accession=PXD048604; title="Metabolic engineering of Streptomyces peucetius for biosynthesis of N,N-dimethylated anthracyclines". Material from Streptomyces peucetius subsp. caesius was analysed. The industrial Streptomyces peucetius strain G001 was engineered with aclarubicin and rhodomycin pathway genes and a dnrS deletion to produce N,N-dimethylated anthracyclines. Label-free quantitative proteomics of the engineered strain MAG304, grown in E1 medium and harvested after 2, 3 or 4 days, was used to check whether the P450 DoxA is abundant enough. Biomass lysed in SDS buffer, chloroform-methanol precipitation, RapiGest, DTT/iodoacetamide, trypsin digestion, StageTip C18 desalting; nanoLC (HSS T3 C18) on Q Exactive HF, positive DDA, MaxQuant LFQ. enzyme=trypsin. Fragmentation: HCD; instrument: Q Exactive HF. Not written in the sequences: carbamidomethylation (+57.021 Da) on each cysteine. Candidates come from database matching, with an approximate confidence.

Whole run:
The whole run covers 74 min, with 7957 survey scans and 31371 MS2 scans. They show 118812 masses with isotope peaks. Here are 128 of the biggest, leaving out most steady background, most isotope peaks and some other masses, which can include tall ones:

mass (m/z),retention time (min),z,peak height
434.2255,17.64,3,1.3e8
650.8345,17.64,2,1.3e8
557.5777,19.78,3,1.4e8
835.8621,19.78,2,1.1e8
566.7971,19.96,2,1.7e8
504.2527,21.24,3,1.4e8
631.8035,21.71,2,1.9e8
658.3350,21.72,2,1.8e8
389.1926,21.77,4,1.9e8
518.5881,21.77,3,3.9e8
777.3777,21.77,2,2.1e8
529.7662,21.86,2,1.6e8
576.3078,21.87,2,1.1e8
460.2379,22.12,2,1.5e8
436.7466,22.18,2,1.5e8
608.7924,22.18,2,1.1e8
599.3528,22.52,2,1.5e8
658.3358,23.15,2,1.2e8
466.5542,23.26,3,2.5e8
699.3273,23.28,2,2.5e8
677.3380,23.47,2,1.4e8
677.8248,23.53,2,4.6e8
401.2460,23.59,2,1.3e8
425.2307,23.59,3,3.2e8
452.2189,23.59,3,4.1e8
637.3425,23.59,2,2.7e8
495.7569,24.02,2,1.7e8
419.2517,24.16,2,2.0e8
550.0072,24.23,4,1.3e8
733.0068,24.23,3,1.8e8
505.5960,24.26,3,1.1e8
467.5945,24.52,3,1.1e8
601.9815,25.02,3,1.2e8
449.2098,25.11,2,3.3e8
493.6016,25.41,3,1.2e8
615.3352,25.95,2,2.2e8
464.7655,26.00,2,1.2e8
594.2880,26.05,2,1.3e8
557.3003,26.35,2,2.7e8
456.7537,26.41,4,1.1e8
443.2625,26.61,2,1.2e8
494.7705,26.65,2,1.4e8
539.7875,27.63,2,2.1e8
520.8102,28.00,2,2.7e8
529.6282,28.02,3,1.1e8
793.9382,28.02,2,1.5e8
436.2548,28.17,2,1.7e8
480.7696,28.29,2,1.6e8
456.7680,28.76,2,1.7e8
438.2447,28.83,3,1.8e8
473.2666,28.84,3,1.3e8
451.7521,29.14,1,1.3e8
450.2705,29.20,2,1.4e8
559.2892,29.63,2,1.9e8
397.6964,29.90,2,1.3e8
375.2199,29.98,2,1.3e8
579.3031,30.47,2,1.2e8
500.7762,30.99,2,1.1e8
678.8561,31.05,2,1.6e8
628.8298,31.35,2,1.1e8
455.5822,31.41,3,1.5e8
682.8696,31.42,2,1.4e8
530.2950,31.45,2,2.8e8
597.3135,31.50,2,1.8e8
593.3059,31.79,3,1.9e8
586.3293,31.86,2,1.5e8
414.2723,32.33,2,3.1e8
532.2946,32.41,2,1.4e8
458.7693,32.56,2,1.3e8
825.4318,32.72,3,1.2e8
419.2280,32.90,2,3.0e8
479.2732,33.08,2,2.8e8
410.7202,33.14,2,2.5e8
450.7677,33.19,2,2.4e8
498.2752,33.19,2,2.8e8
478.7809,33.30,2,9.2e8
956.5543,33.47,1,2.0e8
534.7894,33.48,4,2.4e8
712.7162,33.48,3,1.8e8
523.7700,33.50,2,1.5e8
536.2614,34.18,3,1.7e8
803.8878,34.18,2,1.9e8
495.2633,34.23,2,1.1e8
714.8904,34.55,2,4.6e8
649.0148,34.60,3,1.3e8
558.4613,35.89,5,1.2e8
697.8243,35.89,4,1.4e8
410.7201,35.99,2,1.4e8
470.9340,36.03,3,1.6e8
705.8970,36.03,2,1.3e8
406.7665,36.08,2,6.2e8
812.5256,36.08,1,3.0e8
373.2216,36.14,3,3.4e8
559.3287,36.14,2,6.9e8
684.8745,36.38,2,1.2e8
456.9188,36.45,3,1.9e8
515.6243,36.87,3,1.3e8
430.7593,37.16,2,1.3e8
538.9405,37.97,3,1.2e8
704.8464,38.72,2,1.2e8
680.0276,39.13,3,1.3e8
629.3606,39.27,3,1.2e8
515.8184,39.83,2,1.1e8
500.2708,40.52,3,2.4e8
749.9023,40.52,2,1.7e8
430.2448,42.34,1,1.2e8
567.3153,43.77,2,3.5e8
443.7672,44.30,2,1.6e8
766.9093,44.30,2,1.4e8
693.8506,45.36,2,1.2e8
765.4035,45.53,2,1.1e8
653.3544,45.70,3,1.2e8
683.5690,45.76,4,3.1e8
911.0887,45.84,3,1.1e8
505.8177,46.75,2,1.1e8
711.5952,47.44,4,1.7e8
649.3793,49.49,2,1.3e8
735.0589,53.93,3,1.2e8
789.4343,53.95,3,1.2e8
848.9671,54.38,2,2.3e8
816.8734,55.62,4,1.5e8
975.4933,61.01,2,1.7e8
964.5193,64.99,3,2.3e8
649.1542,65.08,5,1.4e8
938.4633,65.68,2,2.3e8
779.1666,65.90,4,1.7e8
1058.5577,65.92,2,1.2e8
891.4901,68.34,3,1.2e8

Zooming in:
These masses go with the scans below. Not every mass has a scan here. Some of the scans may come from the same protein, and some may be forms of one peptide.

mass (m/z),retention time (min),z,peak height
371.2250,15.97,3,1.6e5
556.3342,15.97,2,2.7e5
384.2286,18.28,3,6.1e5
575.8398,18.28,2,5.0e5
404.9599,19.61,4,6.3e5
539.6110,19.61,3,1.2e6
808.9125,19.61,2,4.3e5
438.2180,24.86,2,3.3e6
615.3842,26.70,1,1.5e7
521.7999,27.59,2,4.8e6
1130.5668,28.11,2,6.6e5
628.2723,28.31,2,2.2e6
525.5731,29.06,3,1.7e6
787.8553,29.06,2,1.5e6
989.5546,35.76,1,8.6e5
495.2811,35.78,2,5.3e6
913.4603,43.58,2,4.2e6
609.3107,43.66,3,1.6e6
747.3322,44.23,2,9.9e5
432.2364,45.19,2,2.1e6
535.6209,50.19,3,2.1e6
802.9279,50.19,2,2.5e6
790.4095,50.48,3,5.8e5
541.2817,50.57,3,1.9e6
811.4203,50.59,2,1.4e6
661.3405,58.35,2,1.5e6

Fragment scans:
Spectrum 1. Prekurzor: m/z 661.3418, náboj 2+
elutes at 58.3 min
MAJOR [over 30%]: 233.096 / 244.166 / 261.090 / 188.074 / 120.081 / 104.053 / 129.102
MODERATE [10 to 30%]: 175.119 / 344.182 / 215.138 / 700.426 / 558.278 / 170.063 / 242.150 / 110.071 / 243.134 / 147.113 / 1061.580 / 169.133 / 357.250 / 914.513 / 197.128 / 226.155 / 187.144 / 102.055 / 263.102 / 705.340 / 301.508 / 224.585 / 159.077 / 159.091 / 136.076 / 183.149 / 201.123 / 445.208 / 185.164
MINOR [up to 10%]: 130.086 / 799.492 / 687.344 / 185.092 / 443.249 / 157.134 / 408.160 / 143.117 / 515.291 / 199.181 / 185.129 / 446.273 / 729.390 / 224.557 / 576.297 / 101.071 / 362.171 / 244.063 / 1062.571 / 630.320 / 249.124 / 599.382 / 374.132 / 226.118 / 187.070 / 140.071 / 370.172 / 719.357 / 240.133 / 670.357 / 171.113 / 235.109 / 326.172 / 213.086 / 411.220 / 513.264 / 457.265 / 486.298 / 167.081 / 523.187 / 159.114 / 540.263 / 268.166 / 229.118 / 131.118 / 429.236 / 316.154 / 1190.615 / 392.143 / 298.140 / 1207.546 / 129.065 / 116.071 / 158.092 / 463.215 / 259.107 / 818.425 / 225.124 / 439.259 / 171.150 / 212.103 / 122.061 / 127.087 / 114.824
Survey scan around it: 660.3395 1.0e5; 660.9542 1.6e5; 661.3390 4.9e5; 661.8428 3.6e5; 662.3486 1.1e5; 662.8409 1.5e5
Proposed peptide: MEFDVTIEIPK, probability 0.99
From: Inorganic pyrophosphatase (ppa, A0ABY6IHV6)
Peak labels: 233.096 is a2; 244.166 is y2; 261.090 is b2; 120.081 is imm. F; 104.053 is imm. M; 129.102 is y1-H2O; 344.182 is int. TIE; 700.426 is y6; 147.113 is y1; 1061.580 is y9; 357.250 is y3; 914.513 is y8; 226.155 is y2-H2O; 102.055 is imm. E; 130.086 is y1-NH3; 799.492 is y7; 443.249 is int. VTIE; 408.160 is b3; 362.171 is int. FDV; 599.382 is y5; 326.172 is int. TIE-H2O; 457.265 is int. TIEI; 486.298 is y4; 523.187 is b4; 429.236 is int. DVTI; 1190.615 is y10; 392.143 is int. EFD

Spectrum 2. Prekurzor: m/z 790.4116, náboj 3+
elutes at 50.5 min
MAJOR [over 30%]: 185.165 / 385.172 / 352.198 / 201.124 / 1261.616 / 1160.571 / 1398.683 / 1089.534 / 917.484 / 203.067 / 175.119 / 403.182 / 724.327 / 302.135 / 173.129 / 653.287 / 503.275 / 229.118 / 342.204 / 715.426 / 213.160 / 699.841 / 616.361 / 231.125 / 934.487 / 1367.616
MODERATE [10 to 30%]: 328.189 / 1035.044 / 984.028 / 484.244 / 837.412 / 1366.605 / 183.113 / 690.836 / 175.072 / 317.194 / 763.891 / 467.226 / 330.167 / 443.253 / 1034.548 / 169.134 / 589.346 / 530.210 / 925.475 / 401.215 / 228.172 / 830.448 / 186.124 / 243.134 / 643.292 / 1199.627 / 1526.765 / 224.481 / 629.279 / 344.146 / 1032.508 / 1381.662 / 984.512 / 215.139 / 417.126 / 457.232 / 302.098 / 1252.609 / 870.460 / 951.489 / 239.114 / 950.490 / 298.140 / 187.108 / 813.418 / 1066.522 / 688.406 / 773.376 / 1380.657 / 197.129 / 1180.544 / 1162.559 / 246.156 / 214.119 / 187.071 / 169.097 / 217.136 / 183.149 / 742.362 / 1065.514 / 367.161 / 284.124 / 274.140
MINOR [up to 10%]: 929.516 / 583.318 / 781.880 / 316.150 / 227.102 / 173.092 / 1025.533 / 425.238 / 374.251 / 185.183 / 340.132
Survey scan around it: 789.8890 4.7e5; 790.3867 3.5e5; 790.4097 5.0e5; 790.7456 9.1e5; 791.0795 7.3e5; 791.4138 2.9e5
Proposed peptide: SDVTVELVKHTAGDSDVLWAAR, probability 0.99
From: Flavin-dependent thymidylate synthase (thyX, A0ABY6IF17)
Peak labels: 185.165 is int. LV-CO; 385.172 is b4-H2O; 201.124 is int. VT; 1261.616 is y12; 1160.571 is y11; 1398.683 is y13; 1089.534 is y10; 917.484 is y8; 203.067 is b2; 175.119 is y1; 403.182 is b4; 302.135 is b3; 173.129 is int. VT-CO; 503.275 is y4; 229.118 is int. VE; 342.204 is int. VEL; 715.426 is y6; 213.160 is int. LV; 699.841 is y13++; 616.361 is y5; 934.487 is y17++; 328.189 is int. DVL; 1035.044 is y19++ M+1; 984.028 is y18++; 484.244 is b5-H2O; 183.113 is int. VT-H2O; 690.836 is y13-H2O++; 175.072 is a2; 317.194 is y3; 763.891 is y14++; 330.167 is int. TVE; 443.253 is int. TVEL; 1034.548 is y19++; 228.172 is int. VK; 830.448 is y7; 243.134 is int. EL; 1526.765 is y14; 1032.508 is y9; 1381.662 is y13-NH3; 215.139 is int. EL-CO; 239.114 is int. HT; 298.140 is int. DVT-H2O; 813.418 is y15++; 1380.657 is y13-H2O; 246.156 is y2; 284.124 is b3-H2O; 274.140 is a3; 316.150 is int. DVT; 173.092 is int. TA; 1025.533 is y19-H2O++

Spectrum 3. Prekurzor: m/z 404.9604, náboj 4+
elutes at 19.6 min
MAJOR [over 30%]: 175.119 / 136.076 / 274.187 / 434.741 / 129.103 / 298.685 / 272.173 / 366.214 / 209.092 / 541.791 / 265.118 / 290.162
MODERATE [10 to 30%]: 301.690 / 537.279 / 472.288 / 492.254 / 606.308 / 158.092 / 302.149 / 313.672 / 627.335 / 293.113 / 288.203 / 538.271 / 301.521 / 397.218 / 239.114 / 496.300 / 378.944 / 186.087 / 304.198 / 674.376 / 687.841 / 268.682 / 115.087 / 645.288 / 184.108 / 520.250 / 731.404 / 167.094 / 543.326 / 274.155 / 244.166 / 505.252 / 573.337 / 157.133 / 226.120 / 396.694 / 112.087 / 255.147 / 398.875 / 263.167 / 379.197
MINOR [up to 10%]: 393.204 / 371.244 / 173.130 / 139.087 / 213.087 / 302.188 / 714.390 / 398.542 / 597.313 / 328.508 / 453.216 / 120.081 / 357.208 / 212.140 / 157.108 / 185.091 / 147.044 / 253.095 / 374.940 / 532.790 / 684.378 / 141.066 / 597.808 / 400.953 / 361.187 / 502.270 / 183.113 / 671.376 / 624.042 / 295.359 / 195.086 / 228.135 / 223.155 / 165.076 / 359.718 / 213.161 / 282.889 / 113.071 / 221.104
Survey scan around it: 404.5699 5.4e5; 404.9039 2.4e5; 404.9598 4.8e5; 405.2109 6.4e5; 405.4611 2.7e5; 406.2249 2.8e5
Proposed peptide: NKYEVDHETGRIR, probability 0.99
From: Inorganic pyrophosphatase (ppa, A0ABY6IHV6)
Peak labels: 175.119 is y1; 136.076 is imm. Y; 434.741 is y7++; 366.214 is y6++; 541.791 is y9++; 290.162 is y7+++; 301.690 is y5++; 492.254 is y8++; 606.308 is y10++; 158.092 is y1-NH3; 288.203 is y2; 687.841 is y11++; 731.404 is y6; 226.120 is b2-NH3; 112.087 is imm. R-NH3; 714.390 is y6-NH3; 597.313 is y10-H2O++; 328.508 is y8+++; 357.208 is y6-H2O++; 157.108 is y1-H2O; 532.790 is y9-H2O++; 113.071 is b2-H2O++

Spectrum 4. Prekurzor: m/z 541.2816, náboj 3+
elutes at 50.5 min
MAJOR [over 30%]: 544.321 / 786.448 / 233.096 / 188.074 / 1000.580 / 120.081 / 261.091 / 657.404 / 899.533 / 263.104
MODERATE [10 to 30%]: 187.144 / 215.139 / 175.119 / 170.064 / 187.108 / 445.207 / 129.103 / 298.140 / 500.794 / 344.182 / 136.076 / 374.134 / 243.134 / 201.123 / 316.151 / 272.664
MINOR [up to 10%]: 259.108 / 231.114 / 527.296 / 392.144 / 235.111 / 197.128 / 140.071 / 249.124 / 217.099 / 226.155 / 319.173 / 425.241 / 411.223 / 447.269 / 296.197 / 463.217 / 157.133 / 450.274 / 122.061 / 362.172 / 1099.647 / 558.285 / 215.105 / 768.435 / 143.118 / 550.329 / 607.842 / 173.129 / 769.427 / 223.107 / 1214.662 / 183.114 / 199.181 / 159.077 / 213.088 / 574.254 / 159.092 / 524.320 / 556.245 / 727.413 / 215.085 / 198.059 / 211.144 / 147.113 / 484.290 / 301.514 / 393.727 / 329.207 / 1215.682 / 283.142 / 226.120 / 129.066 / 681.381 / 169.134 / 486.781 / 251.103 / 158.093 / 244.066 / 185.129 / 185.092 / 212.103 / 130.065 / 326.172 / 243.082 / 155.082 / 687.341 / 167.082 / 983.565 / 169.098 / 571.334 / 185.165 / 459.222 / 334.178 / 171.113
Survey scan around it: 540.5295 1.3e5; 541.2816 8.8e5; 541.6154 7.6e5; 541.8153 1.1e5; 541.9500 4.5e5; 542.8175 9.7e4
Compared with scan 1, this peptide measures about 300.15 Da heavier. The peaks in common include scan 1's b2. Shifted by that mass: scan 1's y1 to 447.269 (y4 here), y2 to 544.321 (y5 here), y3 to 657.404 (y6 here), y4 to 786.448 (y7 here), y5 to 899.533 (y8 here).
Proposed peptide: MEFDVTIEIPKGSR, probability 0.99
From: Inorganic pyrophosphatase (ppa, A0ABY6IHV6)
Peak labels: 544.321 is y5; 786.448 is y7; 233.096 is a2; 1000.580 is y9; 120.081 is imm. F; 261.091 is b2; 657.404 is y6; 899.533 is y8; 263.104 is int. FD; 187.144 is int. TI-CO; 215.139 is int. TI; 175.119 is y1; 187.108 is int. DV-CO; 298.140 is int. DVT-H2O; 500.794 is y9++; 344.182 is int. TIE; 374.134 is int. EFD-H2O; 243.134 is int. IE; 201.123 is int. VT; 316.151 is int. DVT; 272.664 is y5++; 527.296 is y5-NH3; 392.144 is int. EFD; 197.128 is int. TI-H2O; 226.155 is int. PK; 319.173 is y3; 447.269 is y4; 463.217 is int. FDVT; 450.274 is y8++; 362.172 is int. FDV; 1099.647 is y10; 215.105 is int. DV; 768.435 is y7-H2O; 550.329 is y10++; 607.842 is y11++; 173.129 is int. VT-CO; 769.427 is y7-NH3; 183.114 is int. VT-H2O; 211.144 is int. IP; 393.727 is y7++; 329.207 is y6++; 681.381 is y12++; 158.093 is y1-NH3; 326.172 is int. TIE-H2O; 243.082 is b2-H2O

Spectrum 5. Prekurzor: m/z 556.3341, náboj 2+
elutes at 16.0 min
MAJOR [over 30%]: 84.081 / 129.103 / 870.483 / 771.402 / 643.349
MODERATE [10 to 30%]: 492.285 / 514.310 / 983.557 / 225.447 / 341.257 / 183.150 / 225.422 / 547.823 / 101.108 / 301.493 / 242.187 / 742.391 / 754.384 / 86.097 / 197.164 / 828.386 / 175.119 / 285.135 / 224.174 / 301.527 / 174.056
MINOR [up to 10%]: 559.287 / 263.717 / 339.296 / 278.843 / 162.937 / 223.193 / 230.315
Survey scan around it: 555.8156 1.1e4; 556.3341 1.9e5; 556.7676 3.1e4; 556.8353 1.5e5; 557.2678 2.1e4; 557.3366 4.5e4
Proposed peptide: KLVQEGRPGK, probability 0.99
From: Flavin-dependent thymidylate synthase (thyX, A0ABY6IF17)
Peak labels: 84.081 is imm. K-NH3; 129.103 is y1-H2O; 870.483 is y8; 771.402 is y7; 643.349 is y6; 492.285 is y9++; 514.310 is y5; 983.557 is y9; 341.257 is b3; 547.823 is prec-NH3++; 101.108 is a1; 242.187 is b2; 754.384 is y7-NH3; 86.097 is imm. L/I; 224.174 is b2-H2O

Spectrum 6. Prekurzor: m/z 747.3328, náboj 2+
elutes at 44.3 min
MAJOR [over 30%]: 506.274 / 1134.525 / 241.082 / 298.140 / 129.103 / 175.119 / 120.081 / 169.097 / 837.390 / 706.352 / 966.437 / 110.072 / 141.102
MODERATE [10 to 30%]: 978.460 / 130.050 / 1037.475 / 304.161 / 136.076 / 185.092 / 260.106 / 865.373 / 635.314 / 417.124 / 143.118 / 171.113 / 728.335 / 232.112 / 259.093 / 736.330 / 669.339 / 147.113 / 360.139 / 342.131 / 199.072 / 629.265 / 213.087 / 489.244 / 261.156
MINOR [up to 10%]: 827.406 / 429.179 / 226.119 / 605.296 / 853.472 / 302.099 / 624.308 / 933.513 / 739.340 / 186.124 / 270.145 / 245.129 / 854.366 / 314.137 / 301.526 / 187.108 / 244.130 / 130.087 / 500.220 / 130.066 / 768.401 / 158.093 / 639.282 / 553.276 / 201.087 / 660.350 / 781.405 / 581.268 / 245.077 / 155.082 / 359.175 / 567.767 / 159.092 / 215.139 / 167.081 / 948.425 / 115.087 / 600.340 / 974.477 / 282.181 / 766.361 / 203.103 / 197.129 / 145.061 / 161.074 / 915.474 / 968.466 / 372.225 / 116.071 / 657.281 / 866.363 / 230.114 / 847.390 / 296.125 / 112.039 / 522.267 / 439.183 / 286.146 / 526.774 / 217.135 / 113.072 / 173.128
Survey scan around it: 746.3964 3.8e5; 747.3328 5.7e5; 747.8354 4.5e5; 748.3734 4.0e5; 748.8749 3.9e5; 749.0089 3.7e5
Proposed peptide: [Acetyl]-SETPAEMAEPSFR, probability 0.99
From: Flavin-dependent thymidylate synthase (thyX, A0ABY6IF17)
Peak labels: 506.274 is y4; 1134.525 is y10; 241.082 is b2-H2O; 298.140 is int. PAE; 175.119 is y1; 120.081 is imm. F; 837.390 is y7; 706.352 is y6; 966.437 is y8; 130.050 is b1; 1037.475 is y9; 635.314 is y5; 259.093 is b2; 360.139 is b3; 342.131 is b3-H2O; 629.265 is int. PAEMAE; 489.244 is y4-NH3; 429.179 is int. PAEM; 270.145 is int. TPA; 314.137 is int. EPS; 500.220 is int. PAEMA; 158.093 is y1-NH3; 567.767 is y10++; 948.425 is y8-H2O; 296.125 is int. EPS-H2O; 439.183 is b4-H2O

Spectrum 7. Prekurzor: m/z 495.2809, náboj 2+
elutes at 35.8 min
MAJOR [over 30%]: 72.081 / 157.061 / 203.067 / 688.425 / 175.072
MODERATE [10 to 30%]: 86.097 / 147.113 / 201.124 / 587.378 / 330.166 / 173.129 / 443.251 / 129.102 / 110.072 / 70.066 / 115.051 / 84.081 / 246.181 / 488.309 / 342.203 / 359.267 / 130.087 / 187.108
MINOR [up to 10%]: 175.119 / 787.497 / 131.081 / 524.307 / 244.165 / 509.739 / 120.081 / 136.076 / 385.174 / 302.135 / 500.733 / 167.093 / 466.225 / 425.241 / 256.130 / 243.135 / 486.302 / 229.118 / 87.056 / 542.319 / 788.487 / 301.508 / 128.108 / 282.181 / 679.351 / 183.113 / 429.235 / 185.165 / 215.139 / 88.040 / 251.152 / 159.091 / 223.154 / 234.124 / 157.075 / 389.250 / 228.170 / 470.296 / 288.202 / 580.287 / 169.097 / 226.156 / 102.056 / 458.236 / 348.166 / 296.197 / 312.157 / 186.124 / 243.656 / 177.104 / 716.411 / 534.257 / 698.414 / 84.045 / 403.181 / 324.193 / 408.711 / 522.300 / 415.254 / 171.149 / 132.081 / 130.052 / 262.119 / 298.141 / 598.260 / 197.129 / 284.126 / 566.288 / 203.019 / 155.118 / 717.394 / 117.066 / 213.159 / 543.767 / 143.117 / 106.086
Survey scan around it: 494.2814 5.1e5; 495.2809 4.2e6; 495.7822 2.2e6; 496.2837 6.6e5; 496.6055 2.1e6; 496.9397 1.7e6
Against scan 2, the neutral mass is about 1379.67 Da lighter. Recurring here: that scan's b2, b3 and b4.
Proposed peptide: SDVTVELVK, probability 0.99
From: Flavin-dependent thymidylate synthase (thyX, A0ABY6IF17)
Peak labels: 72.081 is imm. V; 203.067 is b2; 688.425 is y6; 175.072 is a2; 86.097 is imm. L/I; 147.113 is y1; 201.124 is int. VT; 587.378 is y5; 330.166 is int. TVE; 173.129 is int. VT-CO; 443.251 is y8-NH3++; 129.102 is y1-H2O; 84.081 is imm. K-NH3; 246.181 is y2; 488.309 is y4; 342.203 is int. VEL; 359.267 is y3; 130.087 is y1-NH3; 787.497 is y7; 385.174 is b4-H2O; 302.135 is b3; 243.135 is int. EL; 229.118 is int. VE; 183.113 is int. VT-H2O; 429.235 is int. VTVE; 185.165 is int. LV-CO; 215.139 is int. EL-CO; 88.040 is imm. D; 228.170 is y2-H2O; 470.296 is y4-H2O; 102.056 is imm. E; 312.157 is int. TVE-H2O; 84.045 is imm. E-H2O; 403.181 is b4; 324.193 is int. VEL-H2O; 284.126 is b3-H2O; 213.159 is int. LV

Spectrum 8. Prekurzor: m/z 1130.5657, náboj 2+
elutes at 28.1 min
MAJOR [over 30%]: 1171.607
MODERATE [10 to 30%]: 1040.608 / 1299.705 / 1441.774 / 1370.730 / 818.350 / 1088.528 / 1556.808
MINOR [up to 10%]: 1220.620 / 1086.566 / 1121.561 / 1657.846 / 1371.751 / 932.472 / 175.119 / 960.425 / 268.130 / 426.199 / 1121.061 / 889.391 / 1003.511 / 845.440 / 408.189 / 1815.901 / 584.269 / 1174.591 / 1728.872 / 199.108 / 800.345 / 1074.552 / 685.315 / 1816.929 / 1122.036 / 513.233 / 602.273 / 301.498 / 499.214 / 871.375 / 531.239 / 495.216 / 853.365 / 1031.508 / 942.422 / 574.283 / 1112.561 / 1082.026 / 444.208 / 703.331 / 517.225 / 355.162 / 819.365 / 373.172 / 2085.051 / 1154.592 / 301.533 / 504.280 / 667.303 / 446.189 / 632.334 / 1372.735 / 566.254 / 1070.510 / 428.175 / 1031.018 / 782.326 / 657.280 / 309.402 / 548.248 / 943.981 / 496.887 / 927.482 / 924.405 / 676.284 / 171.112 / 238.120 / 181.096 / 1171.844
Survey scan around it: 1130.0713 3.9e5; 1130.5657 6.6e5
Proposed peptide: PTSSASATDAAKPAASGGVQSLER with an M+1 precursor, probability 0.99
From: IclR family transcriptional regulator (OGH68_30625, A0ABY6IHK0)
Peak labels: 1171.607 is y12; 1299.705 is y13; 1441.774 is y15; 1370.730 is y14; 818.350 is b9; 1088.528 is b12; 1556.808 is y16; 1121.561 is prec-NH3++; 1657.846 is y17; 932.472 is y9; 175.119 is y1; 960.425 is b11; 268.130 is b3-H2O; 426.199 is b5-H2O; 1121.061 is prec-H2O++; 889.391 is b10; 1003.511 is y10; 845.440 is y8; 1815.901 is y19; 584.269 is b7-H2O; 1728.872 is y18; 199.108 is b2; 800.345 is b9-H2O; 1074.552 is y11; 685.315 is b8-H2O; 513.233 is b6-H2O; 602.273 is b7; 871.375 is b10-H2O; 531.239 is b6; 942.422 is b11-H2O; 574.283 is a7; 444.208 is b5; 703.331 is b8; 355.162 is b4-H2O; 373.172 is b4; 1154.592 is y12-NH3; 504.280 is y4; 632.334 is y5; 1070.510 is b12-H2O; 1031.018 is y22++; 943.981 is y20++; 171.112 is a2; 181.096 is b2-H2O

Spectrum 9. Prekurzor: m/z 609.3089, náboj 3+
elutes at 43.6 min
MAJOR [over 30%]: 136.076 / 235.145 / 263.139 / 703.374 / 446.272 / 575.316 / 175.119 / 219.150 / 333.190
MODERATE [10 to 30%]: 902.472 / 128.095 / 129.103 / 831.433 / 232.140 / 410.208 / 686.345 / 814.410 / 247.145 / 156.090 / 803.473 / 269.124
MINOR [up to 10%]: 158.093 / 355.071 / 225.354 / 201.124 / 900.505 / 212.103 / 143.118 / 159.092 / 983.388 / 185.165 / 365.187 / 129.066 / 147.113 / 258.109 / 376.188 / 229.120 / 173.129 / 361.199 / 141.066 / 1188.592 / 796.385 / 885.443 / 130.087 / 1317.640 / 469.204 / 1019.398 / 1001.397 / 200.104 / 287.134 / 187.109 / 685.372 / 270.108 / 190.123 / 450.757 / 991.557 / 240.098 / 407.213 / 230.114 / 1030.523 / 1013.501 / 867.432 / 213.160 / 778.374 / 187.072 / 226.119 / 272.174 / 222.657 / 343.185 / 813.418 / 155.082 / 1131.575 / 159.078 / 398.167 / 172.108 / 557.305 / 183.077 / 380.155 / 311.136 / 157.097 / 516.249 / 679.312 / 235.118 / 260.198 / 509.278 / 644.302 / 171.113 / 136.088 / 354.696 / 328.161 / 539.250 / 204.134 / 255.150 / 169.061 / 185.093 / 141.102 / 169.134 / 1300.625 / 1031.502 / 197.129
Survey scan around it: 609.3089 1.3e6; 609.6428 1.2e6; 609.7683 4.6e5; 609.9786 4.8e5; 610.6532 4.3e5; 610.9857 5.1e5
Proposed peptide: YVFVEGTQAQQELTGR, probability 0.99
From: Flavin-dependent thymidylate synthase (thyX, A0ABY6IF17)
Peak labels: 136.076 is imm. Y; 235.145 is a2; 263.139 is b2; 703.374 is y6; 446.272 is y4; 575.316 is y5; 175.119 is y1; 219.150 is int. VF-CO; 333.190 is y3; 902.472 is y8; 831.433 is y7; 232.140 is y2; 410.208 is b3; 686.345 is y6-NH3; 814.410 is y7-NH3; 247.145 is int. VF; 269.124 is int. GTQ-H2O; 158.093 is y1-NH3; 201.124 is int. VE-CO; 212.103 is int. TQ-H2O; 258.109 is int. QE; 376.188 is int. FVE; 229.120 is int. VE; 141.066 is int. GT-H2O; 1188.592 is y11; 796.385 is b7; 885.443 is y8-NH3; 1317.640 is y12; 200.104 is int. QA; 287.134 is int. GTQ; 240.098 is int. QE-H2O; 407.213 is y7-H2O++; 230.114 is int. TQ; 1030.523 is y9; 1013.501 is y9-NH3; 778.374 is b7-H2O; 187.072 is int. EG; 343.185 is y6-H2O++; 813.418 is y7-H2O; 1131.575 is y10; 159.078 is int. GT; 172.108 is int. QA-CO; 557.305 is y5-H2O; 509.278 is b4; 328.161 is int. QAQ; 169.061 is int. EG-H2O; 1300.625 is y12-NH3

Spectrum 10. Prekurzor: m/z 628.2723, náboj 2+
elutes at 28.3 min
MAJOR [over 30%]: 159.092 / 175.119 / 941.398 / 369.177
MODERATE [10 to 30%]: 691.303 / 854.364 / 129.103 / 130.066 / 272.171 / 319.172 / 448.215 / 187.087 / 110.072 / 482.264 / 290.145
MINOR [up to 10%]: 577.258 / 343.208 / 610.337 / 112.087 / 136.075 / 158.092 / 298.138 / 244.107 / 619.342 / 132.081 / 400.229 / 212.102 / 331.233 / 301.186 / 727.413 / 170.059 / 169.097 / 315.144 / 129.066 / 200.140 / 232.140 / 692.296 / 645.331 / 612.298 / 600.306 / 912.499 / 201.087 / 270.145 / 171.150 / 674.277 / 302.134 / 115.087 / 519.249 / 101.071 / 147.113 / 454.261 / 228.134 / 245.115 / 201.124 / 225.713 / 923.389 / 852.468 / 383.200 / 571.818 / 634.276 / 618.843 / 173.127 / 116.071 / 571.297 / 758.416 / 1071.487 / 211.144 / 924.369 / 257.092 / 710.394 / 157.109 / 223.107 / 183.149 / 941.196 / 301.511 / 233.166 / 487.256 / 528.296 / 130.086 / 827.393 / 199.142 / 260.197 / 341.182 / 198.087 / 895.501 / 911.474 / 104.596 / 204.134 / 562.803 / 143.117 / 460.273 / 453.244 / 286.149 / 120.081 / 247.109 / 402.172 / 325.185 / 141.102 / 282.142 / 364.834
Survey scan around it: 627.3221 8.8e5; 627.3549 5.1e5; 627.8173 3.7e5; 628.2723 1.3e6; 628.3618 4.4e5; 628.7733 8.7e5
Proposed peptide: AGWSYNEESGR, probability 0.99
From: Flavin-dependent thymidylate synthase (thyX, A0ABY6IF17)
Peak labels: 159.092 is imm. W; 175.119 is y1; 941.398 is y8; 691.303 is y6; 854.364 is y7; 319.172 is y3; 448.215 is y4; 577.258 is y5; 112.087 is imm. R-NH3; 136.075 is imm. Y; 158.092 is y1-NH3; 244.107 is int. GW; 315.144 is b3; 129.066 is b2; 232.140 is y2; 674.277 is y6-NH3; 101.071 is a2; 923.389 is y8-H2O; 924.369 is y8-NH3; 157.109 is y1-H2O

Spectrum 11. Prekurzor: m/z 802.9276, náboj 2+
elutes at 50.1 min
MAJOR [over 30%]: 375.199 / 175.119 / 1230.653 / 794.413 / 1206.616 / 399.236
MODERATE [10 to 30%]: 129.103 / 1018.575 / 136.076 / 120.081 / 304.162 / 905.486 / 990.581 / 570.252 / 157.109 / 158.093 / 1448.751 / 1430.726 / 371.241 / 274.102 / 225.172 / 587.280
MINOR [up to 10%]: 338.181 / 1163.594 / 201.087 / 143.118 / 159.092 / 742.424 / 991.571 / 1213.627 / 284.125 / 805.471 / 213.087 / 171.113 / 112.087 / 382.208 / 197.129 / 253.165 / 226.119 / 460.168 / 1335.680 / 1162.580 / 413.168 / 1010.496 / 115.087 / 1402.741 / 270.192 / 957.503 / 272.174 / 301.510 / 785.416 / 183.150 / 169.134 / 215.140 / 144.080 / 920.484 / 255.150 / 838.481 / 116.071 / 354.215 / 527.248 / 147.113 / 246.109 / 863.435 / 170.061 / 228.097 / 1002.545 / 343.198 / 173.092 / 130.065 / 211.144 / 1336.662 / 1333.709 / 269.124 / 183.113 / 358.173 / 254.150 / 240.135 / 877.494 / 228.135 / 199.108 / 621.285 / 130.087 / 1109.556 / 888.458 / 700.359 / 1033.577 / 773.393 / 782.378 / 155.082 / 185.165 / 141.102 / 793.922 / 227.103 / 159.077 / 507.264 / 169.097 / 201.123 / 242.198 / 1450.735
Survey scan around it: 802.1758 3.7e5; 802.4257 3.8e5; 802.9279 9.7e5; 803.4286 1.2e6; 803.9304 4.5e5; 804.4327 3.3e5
Proposed peptide: RLEPVFYIPDAER, probability 0.99
From: Flavin-dependent thymidylate synthase (thyX, A0ABY6IF17)
Peak labels: 375.199 is y3; 175.119 is y1; 1230.653 is b10; 794.413 is prec-NH3++; 1206.616 is y10; 399.236 is b3; 1018.575 is b8; 136.076 is imm. Y; 120.081 is imm. F; 304.162 is y2; 905.486 is b7; 990.581 is a8; 570.252 is y5-NH3; 157.109 is y1-H2O; 158.093 is y1-NH3; 1448.751 is y12; 1430.726 is b12; 371.241 is a3; 587.280 is y5; 201.087 is int. AE; 742.424 is b6; 1213.627 is b10-NH3; 284.125 is int. PDA; 213.087 is int. PD; 112.087 is imm. R-NH3; 382.208 is b3-NH3; 197.129 is int. PV; 253.165 is b2-NH3; 413.168 is int. PDAE; 1010.496 is y8; 1402.741 is a12; 270.192 is b2; 183.150 is int. IP-CO; 169.134 is int. PV-CO; 863.435 is y7; 173.092 is int. AE-CO; 211.144 is int. IP; 358.173 is y3-NH3; 877.494 is a7; 199.108 is int. EP-CO; 1109.556 is y9; 888.458 is b7-NH3; 700.359 is y6; 793.922 is prec-H2O++; 227.103 is int. EP; 507.264 is int. PVFY; 242.198 is a2

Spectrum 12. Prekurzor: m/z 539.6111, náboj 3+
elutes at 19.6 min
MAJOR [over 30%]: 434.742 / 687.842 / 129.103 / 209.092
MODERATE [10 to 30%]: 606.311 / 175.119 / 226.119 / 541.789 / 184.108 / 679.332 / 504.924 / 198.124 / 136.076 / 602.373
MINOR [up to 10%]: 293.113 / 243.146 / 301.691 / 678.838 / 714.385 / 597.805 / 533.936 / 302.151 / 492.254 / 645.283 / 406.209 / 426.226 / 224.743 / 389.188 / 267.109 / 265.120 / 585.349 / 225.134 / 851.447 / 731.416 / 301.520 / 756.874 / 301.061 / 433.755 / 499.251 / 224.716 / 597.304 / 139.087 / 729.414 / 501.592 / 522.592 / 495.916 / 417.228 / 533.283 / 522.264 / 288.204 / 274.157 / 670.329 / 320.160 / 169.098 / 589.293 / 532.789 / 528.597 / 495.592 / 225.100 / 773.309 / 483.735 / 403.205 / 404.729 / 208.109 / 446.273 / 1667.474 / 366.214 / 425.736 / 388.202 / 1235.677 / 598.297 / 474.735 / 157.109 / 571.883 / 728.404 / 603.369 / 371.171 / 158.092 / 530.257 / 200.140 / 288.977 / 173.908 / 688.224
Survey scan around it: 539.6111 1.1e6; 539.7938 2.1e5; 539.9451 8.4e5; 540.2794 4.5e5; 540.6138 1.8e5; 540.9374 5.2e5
Same neutral mass as scan 3, in a different charge state and at about the same time. Recurring here: that scan's y5++, y6, y6++, y7++, y8++, y9++, y10++ and y11++.
Proposed peptide: NKYEVDHETGRIR, probability 0.99
From: Inorganic pyrophosphatase (ppa, A0ABY6IHV6)
Peak labels: 434.742 is y7++; 687.842 is y11++; 606.311 is y10++; 175.119 is y1; 226.119 is b2-NH3; 541.789 is y9++; 679.332 is y11-NH3++; 136.076 is imm. Y; 602.373 is y5; 293.113 is int. YE; 243.146 is b2; 301.691 is y5++; 678.838 is y11-H2O++; 714.385 is y6-NH3; 533.936 is prec-NH3+++; 492.254 is y8++; 406.209 is b3; 426.226 is y7-NH3++; 267.109 is int. HE; 265.120 is int. YE-CO; 585.349 is y5-NH3; 225.134 is b2-H2O; 851.447 is y7-NH3; 731.416 is y6; 597.304 is y10-H2O++; 501.592 is y12+++; 288.204 is y2; 532.789 is y9-H2O++; 366.214 is y6++; 425.736 is y7-H2O++; 388.202 is b3-H2O; 157.109 is y1-H2O; 158.092 is y1-NH3

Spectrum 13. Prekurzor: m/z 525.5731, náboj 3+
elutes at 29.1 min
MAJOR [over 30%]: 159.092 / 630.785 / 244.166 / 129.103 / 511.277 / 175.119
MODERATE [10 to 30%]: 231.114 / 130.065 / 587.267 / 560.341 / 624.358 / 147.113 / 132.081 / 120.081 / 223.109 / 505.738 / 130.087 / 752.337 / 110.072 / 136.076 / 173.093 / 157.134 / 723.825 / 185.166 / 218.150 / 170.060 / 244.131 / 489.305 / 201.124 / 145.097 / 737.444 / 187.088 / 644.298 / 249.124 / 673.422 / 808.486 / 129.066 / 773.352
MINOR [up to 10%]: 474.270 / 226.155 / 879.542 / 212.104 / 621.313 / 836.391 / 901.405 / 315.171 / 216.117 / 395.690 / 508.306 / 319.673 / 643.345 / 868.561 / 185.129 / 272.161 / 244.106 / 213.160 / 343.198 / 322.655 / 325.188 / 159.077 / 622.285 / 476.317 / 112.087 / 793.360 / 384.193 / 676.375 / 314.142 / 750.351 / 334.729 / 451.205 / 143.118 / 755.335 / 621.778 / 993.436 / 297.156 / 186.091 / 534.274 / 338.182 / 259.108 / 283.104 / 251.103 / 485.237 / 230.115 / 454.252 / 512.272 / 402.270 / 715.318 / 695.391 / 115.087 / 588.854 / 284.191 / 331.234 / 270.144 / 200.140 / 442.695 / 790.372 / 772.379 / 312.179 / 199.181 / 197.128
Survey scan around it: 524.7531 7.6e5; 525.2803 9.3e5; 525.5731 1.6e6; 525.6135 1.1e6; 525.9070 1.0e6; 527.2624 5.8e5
Proposed peptide: AGWSYNEESGRYR, probability 0.99
From: Flavin-dependent thymidylate synthase (thyX, A0ABY6IF17)
Peak labels: 159.092 is imm. W; 630.785 is y10++; 175.119 is y1; 587.267 is y9++; 505.738 is y8++; 752.337 is y12++; 136.076 is imm. Y; 723.825 is y11++; 129.066 is b2; 621.313 is y5-NH3; 319.673 is y5++; 622.285 is y10-H2O++ M+1; 112.087 is imm. R-NH3; 384.193 is y6++; 750.351 is y6-NH3; 621.778 is y10-H2O++; 993.436 is y8-NH3; 338.182 is y2; 715.318 is y11-NH3++

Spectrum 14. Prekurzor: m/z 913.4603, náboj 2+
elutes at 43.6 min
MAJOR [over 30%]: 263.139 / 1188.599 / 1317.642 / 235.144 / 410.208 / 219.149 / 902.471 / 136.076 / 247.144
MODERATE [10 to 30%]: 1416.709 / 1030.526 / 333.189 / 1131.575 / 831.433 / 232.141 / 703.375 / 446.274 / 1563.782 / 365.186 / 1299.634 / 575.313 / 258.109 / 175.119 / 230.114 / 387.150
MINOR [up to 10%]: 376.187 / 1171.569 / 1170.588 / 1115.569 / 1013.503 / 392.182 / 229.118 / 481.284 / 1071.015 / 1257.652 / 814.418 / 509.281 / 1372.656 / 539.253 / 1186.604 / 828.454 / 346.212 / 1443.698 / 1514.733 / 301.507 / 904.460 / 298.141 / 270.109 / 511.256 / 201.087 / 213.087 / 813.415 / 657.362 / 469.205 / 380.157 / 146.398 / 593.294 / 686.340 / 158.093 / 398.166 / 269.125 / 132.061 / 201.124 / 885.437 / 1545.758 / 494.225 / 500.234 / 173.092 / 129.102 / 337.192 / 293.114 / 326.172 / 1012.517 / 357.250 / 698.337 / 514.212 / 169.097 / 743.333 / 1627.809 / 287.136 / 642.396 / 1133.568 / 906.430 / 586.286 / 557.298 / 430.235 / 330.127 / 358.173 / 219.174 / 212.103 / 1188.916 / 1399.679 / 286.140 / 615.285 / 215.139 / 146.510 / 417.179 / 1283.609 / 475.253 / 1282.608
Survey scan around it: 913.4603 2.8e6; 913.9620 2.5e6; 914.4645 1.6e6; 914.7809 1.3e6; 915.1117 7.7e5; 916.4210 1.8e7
The same neutral mass as scan 9, at another charge and at about the same time. Shared peaks include scan 9's y5, y6, y7, y8, y9, y10, y11 and y12.
Proposed peptide: YVFVEGTQAQQELTGR, probability 0.99
From: Flavin-dependent thymidylate synthase (thyX, A0ABY6IF17)
Peak labels: 263.139 is b2; 1188.599 is y11; 1317.642 is y12; 235.144 is a2; 410.208 is b3; 219.149 is int. VF-CO; 902.471 is y8; 136.076 is imm. Y; 247.144 is int. VF; 1416.709 is y13; 1030.526 is y9; 333.189 is y3; 1131.575 is y10; 831.433 is y7; 232.141 is y2; 703.375 is y6; 446.274 is y4; 1563.782 is y14; 1299.634 is y12-H2O; 575.313 is y5; 258.109 is int. QE; 175.119 is y1; 230.114 is int. TQ; 376.187 is int. FVE; 1171.569 is y11-NH3; 1170.588 is y11-H2O; 1013.503 is y9-NH3; 229.118 is int. VE; 481.284 is a4; 509.281 is b4; 346.212 is int. VFV; 904.460 is prec-H2O++; 813.415 is y7-H2O; 158.093 is y1-NH3; 269.125 is int. GTQ-H2O; 201.124 is int. VE-CO; 885.437 is y8-NH3; 1545.758 is y14-H2O; 1012.517 is y9-H2O; 287.136 is int. GTQ; 906.430 is b8-H2O; 586.286 is y11-NH3++; 358.173 is int. GTQA; 212.103 is int. TQ-H2O; 1399.679 is y13-NH3; 286.140 is int. VEG; 215.139 is int. LT; 475.253 is int. VFVE

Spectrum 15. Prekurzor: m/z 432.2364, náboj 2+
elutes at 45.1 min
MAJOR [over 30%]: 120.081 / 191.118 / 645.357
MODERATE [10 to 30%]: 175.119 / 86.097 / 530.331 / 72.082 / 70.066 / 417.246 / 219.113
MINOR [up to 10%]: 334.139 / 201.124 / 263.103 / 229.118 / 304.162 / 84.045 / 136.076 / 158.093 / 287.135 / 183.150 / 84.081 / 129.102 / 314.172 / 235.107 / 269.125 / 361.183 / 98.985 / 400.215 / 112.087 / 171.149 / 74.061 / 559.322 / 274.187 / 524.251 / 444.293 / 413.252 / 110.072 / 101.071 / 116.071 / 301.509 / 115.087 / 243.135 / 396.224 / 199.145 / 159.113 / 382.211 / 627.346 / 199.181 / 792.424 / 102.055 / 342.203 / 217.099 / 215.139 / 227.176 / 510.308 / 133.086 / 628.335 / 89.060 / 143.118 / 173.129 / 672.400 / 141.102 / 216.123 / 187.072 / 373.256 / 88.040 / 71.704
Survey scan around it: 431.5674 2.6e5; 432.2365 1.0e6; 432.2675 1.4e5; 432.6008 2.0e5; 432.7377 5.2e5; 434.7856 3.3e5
Proposed peptide: AFDLLER, probability 0.99
From: IclR family transcriptional regulator (OGH68_30625, A0ABY6IHK0)
Peak labels: 120.081 is imm. F; 191.118 is a2; 645.357 is y5; 175.119 is y1; 86.097 is imm. L/I; 530.331 is y4; 417.246 is y3; 219.113 is b2; 334.139 is b3; 201.124 is int. DL-CO; 263.103 is int. FD; 229.118 is int. DL; 304.162 is y2; 84.045 is imm. E-H2O; 158.093 is y1-NH3; 287.135 is y2-NH3; 235.107 is int. FD-CO; 112.087 is imm. R-NH3; 243.135 is int. LE; 627.346 is y5-H2O; 199.181 is int. LL-CO; 792.424 is y6; 102.055 is imm. E; 342.203 is int. DLL; 215.139 is int. LE-CO; 227.176 is int. LL; 628.335 is y5-NH3; 88.040 is imm. D

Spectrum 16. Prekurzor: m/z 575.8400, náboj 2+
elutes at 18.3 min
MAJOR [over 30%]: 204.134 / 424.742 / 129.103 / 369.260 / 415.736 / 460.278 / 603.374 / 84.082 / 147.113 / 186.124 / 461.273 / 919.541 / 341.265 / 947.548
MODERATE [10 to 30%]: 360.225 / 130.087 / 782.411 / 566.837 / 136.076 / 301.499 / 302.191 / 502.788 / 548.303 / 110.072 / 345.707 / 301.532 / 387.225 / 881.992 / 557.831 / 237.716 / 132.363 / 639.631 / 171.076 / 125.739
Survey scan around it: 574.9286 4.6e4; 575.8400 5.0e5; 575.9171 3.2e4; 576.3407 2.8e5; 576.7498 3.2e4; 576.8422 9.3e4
Proposed peptide: RVLPHSTGVGK, probability 0.99
From: IclR family transcriptional regulator (OGH68_30625, A0ABY6IHK0)
Peak labels: 204.134 is y2; 424.742 is b8++; 129.103 is y1-H2O; 369.260 is b3; 415.736 is b8-H2O++; 603.374 is b5; 84.082 is imm. K-NH3; 147.113 is y1; 186.124 is y2-H2O; 461.273 is y5; 341.265 is a3; 947.548 is b9; 360.225 is y4; 130.087 is y1-NH3; 782.411 is y8; 566.837 is prec-H2O++; 302.191 is b5++; 502.788 is b10++; 548.303 is y6; 110.072 is imm. H; 345.707 is b6++; 387.225 is b7-H2O++

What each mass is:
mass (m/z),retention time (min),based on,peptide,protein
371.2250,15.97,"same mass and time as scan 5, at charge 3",KLVQEGRPGK,thyX
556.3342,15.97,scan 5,KLVQEGRPGK,thyX
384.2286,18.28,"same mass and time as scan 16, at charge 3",RVLPHSTGVGK,IclR family transcriptional regulator (A0ABY6IHK0)
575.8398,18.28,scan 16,RVLPHSTGVGK,IclR family transcriptional regulator (A0ABY6IHK0)
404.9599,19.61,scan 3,NKYEVDHETGRIR,ppa
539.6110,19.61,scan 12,NKYEVDHETGRIR,ppa
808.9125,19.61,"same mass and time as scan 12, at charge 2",NKYEVDHETGRIR,ppa
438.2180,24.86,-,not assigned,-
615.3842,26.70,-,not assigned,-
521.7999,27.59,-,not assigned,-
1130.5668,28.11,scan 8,PTSSASATDAAKPAASGGVQSLER with an M+1 precursor,IclR family transcriptional regulator (A0ABY6IHK0)
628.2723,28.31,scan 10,AGWSYNEESGR,thyX
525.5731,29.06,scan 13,AGWSYNEESGRYR,thyX
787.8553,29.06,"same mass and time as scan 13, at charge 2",AGWSYNEESGRYR,thyX
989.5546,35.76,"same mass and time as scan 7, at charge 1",SDVTVELVK,thyX
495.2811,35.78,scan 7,SDVTVELVK,thyX
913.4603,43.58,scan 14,YVFVEGTQAQQELTGR,thyX
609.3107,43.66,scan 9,YVFVEGTQAQQELTGR,thyX
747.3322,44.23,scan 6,[Acetyl]-SETPAEMAEPSFR,thyX
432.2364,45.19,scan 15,AFDLLER,IclR family transcriptional regulator (A0ABY6IHK0)
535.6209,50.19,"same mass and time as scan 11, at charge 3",RLEPVFYIPDAER,thyX
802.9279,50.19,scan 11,RLEPVFYIPDAER,thyX
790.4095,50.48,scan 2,SDVTVELVKHTAGDSDVLWAAR,thyX
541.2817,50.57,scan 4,MEFDVTIEIPKGSR,ppa
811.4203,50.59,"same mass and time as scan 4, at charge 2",MEFDVTIEIPKGSR,ppa
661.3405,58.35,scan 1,MEFDVTIEIPK,ppa

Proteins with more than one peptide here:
- Scans 1, 3, 4 and 12: 3 peptides of Inorganic pyrophosphatase (ppa, A0ABY6IHV6). These scans cover residues 1-27 of its 164 residues.
- Scans 2, 5, 6, 7, 9, 10, 11, 13 and 14: 8 peptides of Flavin-dependent thymidylate synthase (thyX, A0ABY6IF17). These scans cover residues 2-36 and 95-146 of its 246 residues.
- Scans 8, 15 and 16: 3 peptides of IclR family transcriptional regulator (OGH68_30625, A0ABY6IHK0). These scans cover residues 2-32 and 144-154 of its 266 residues.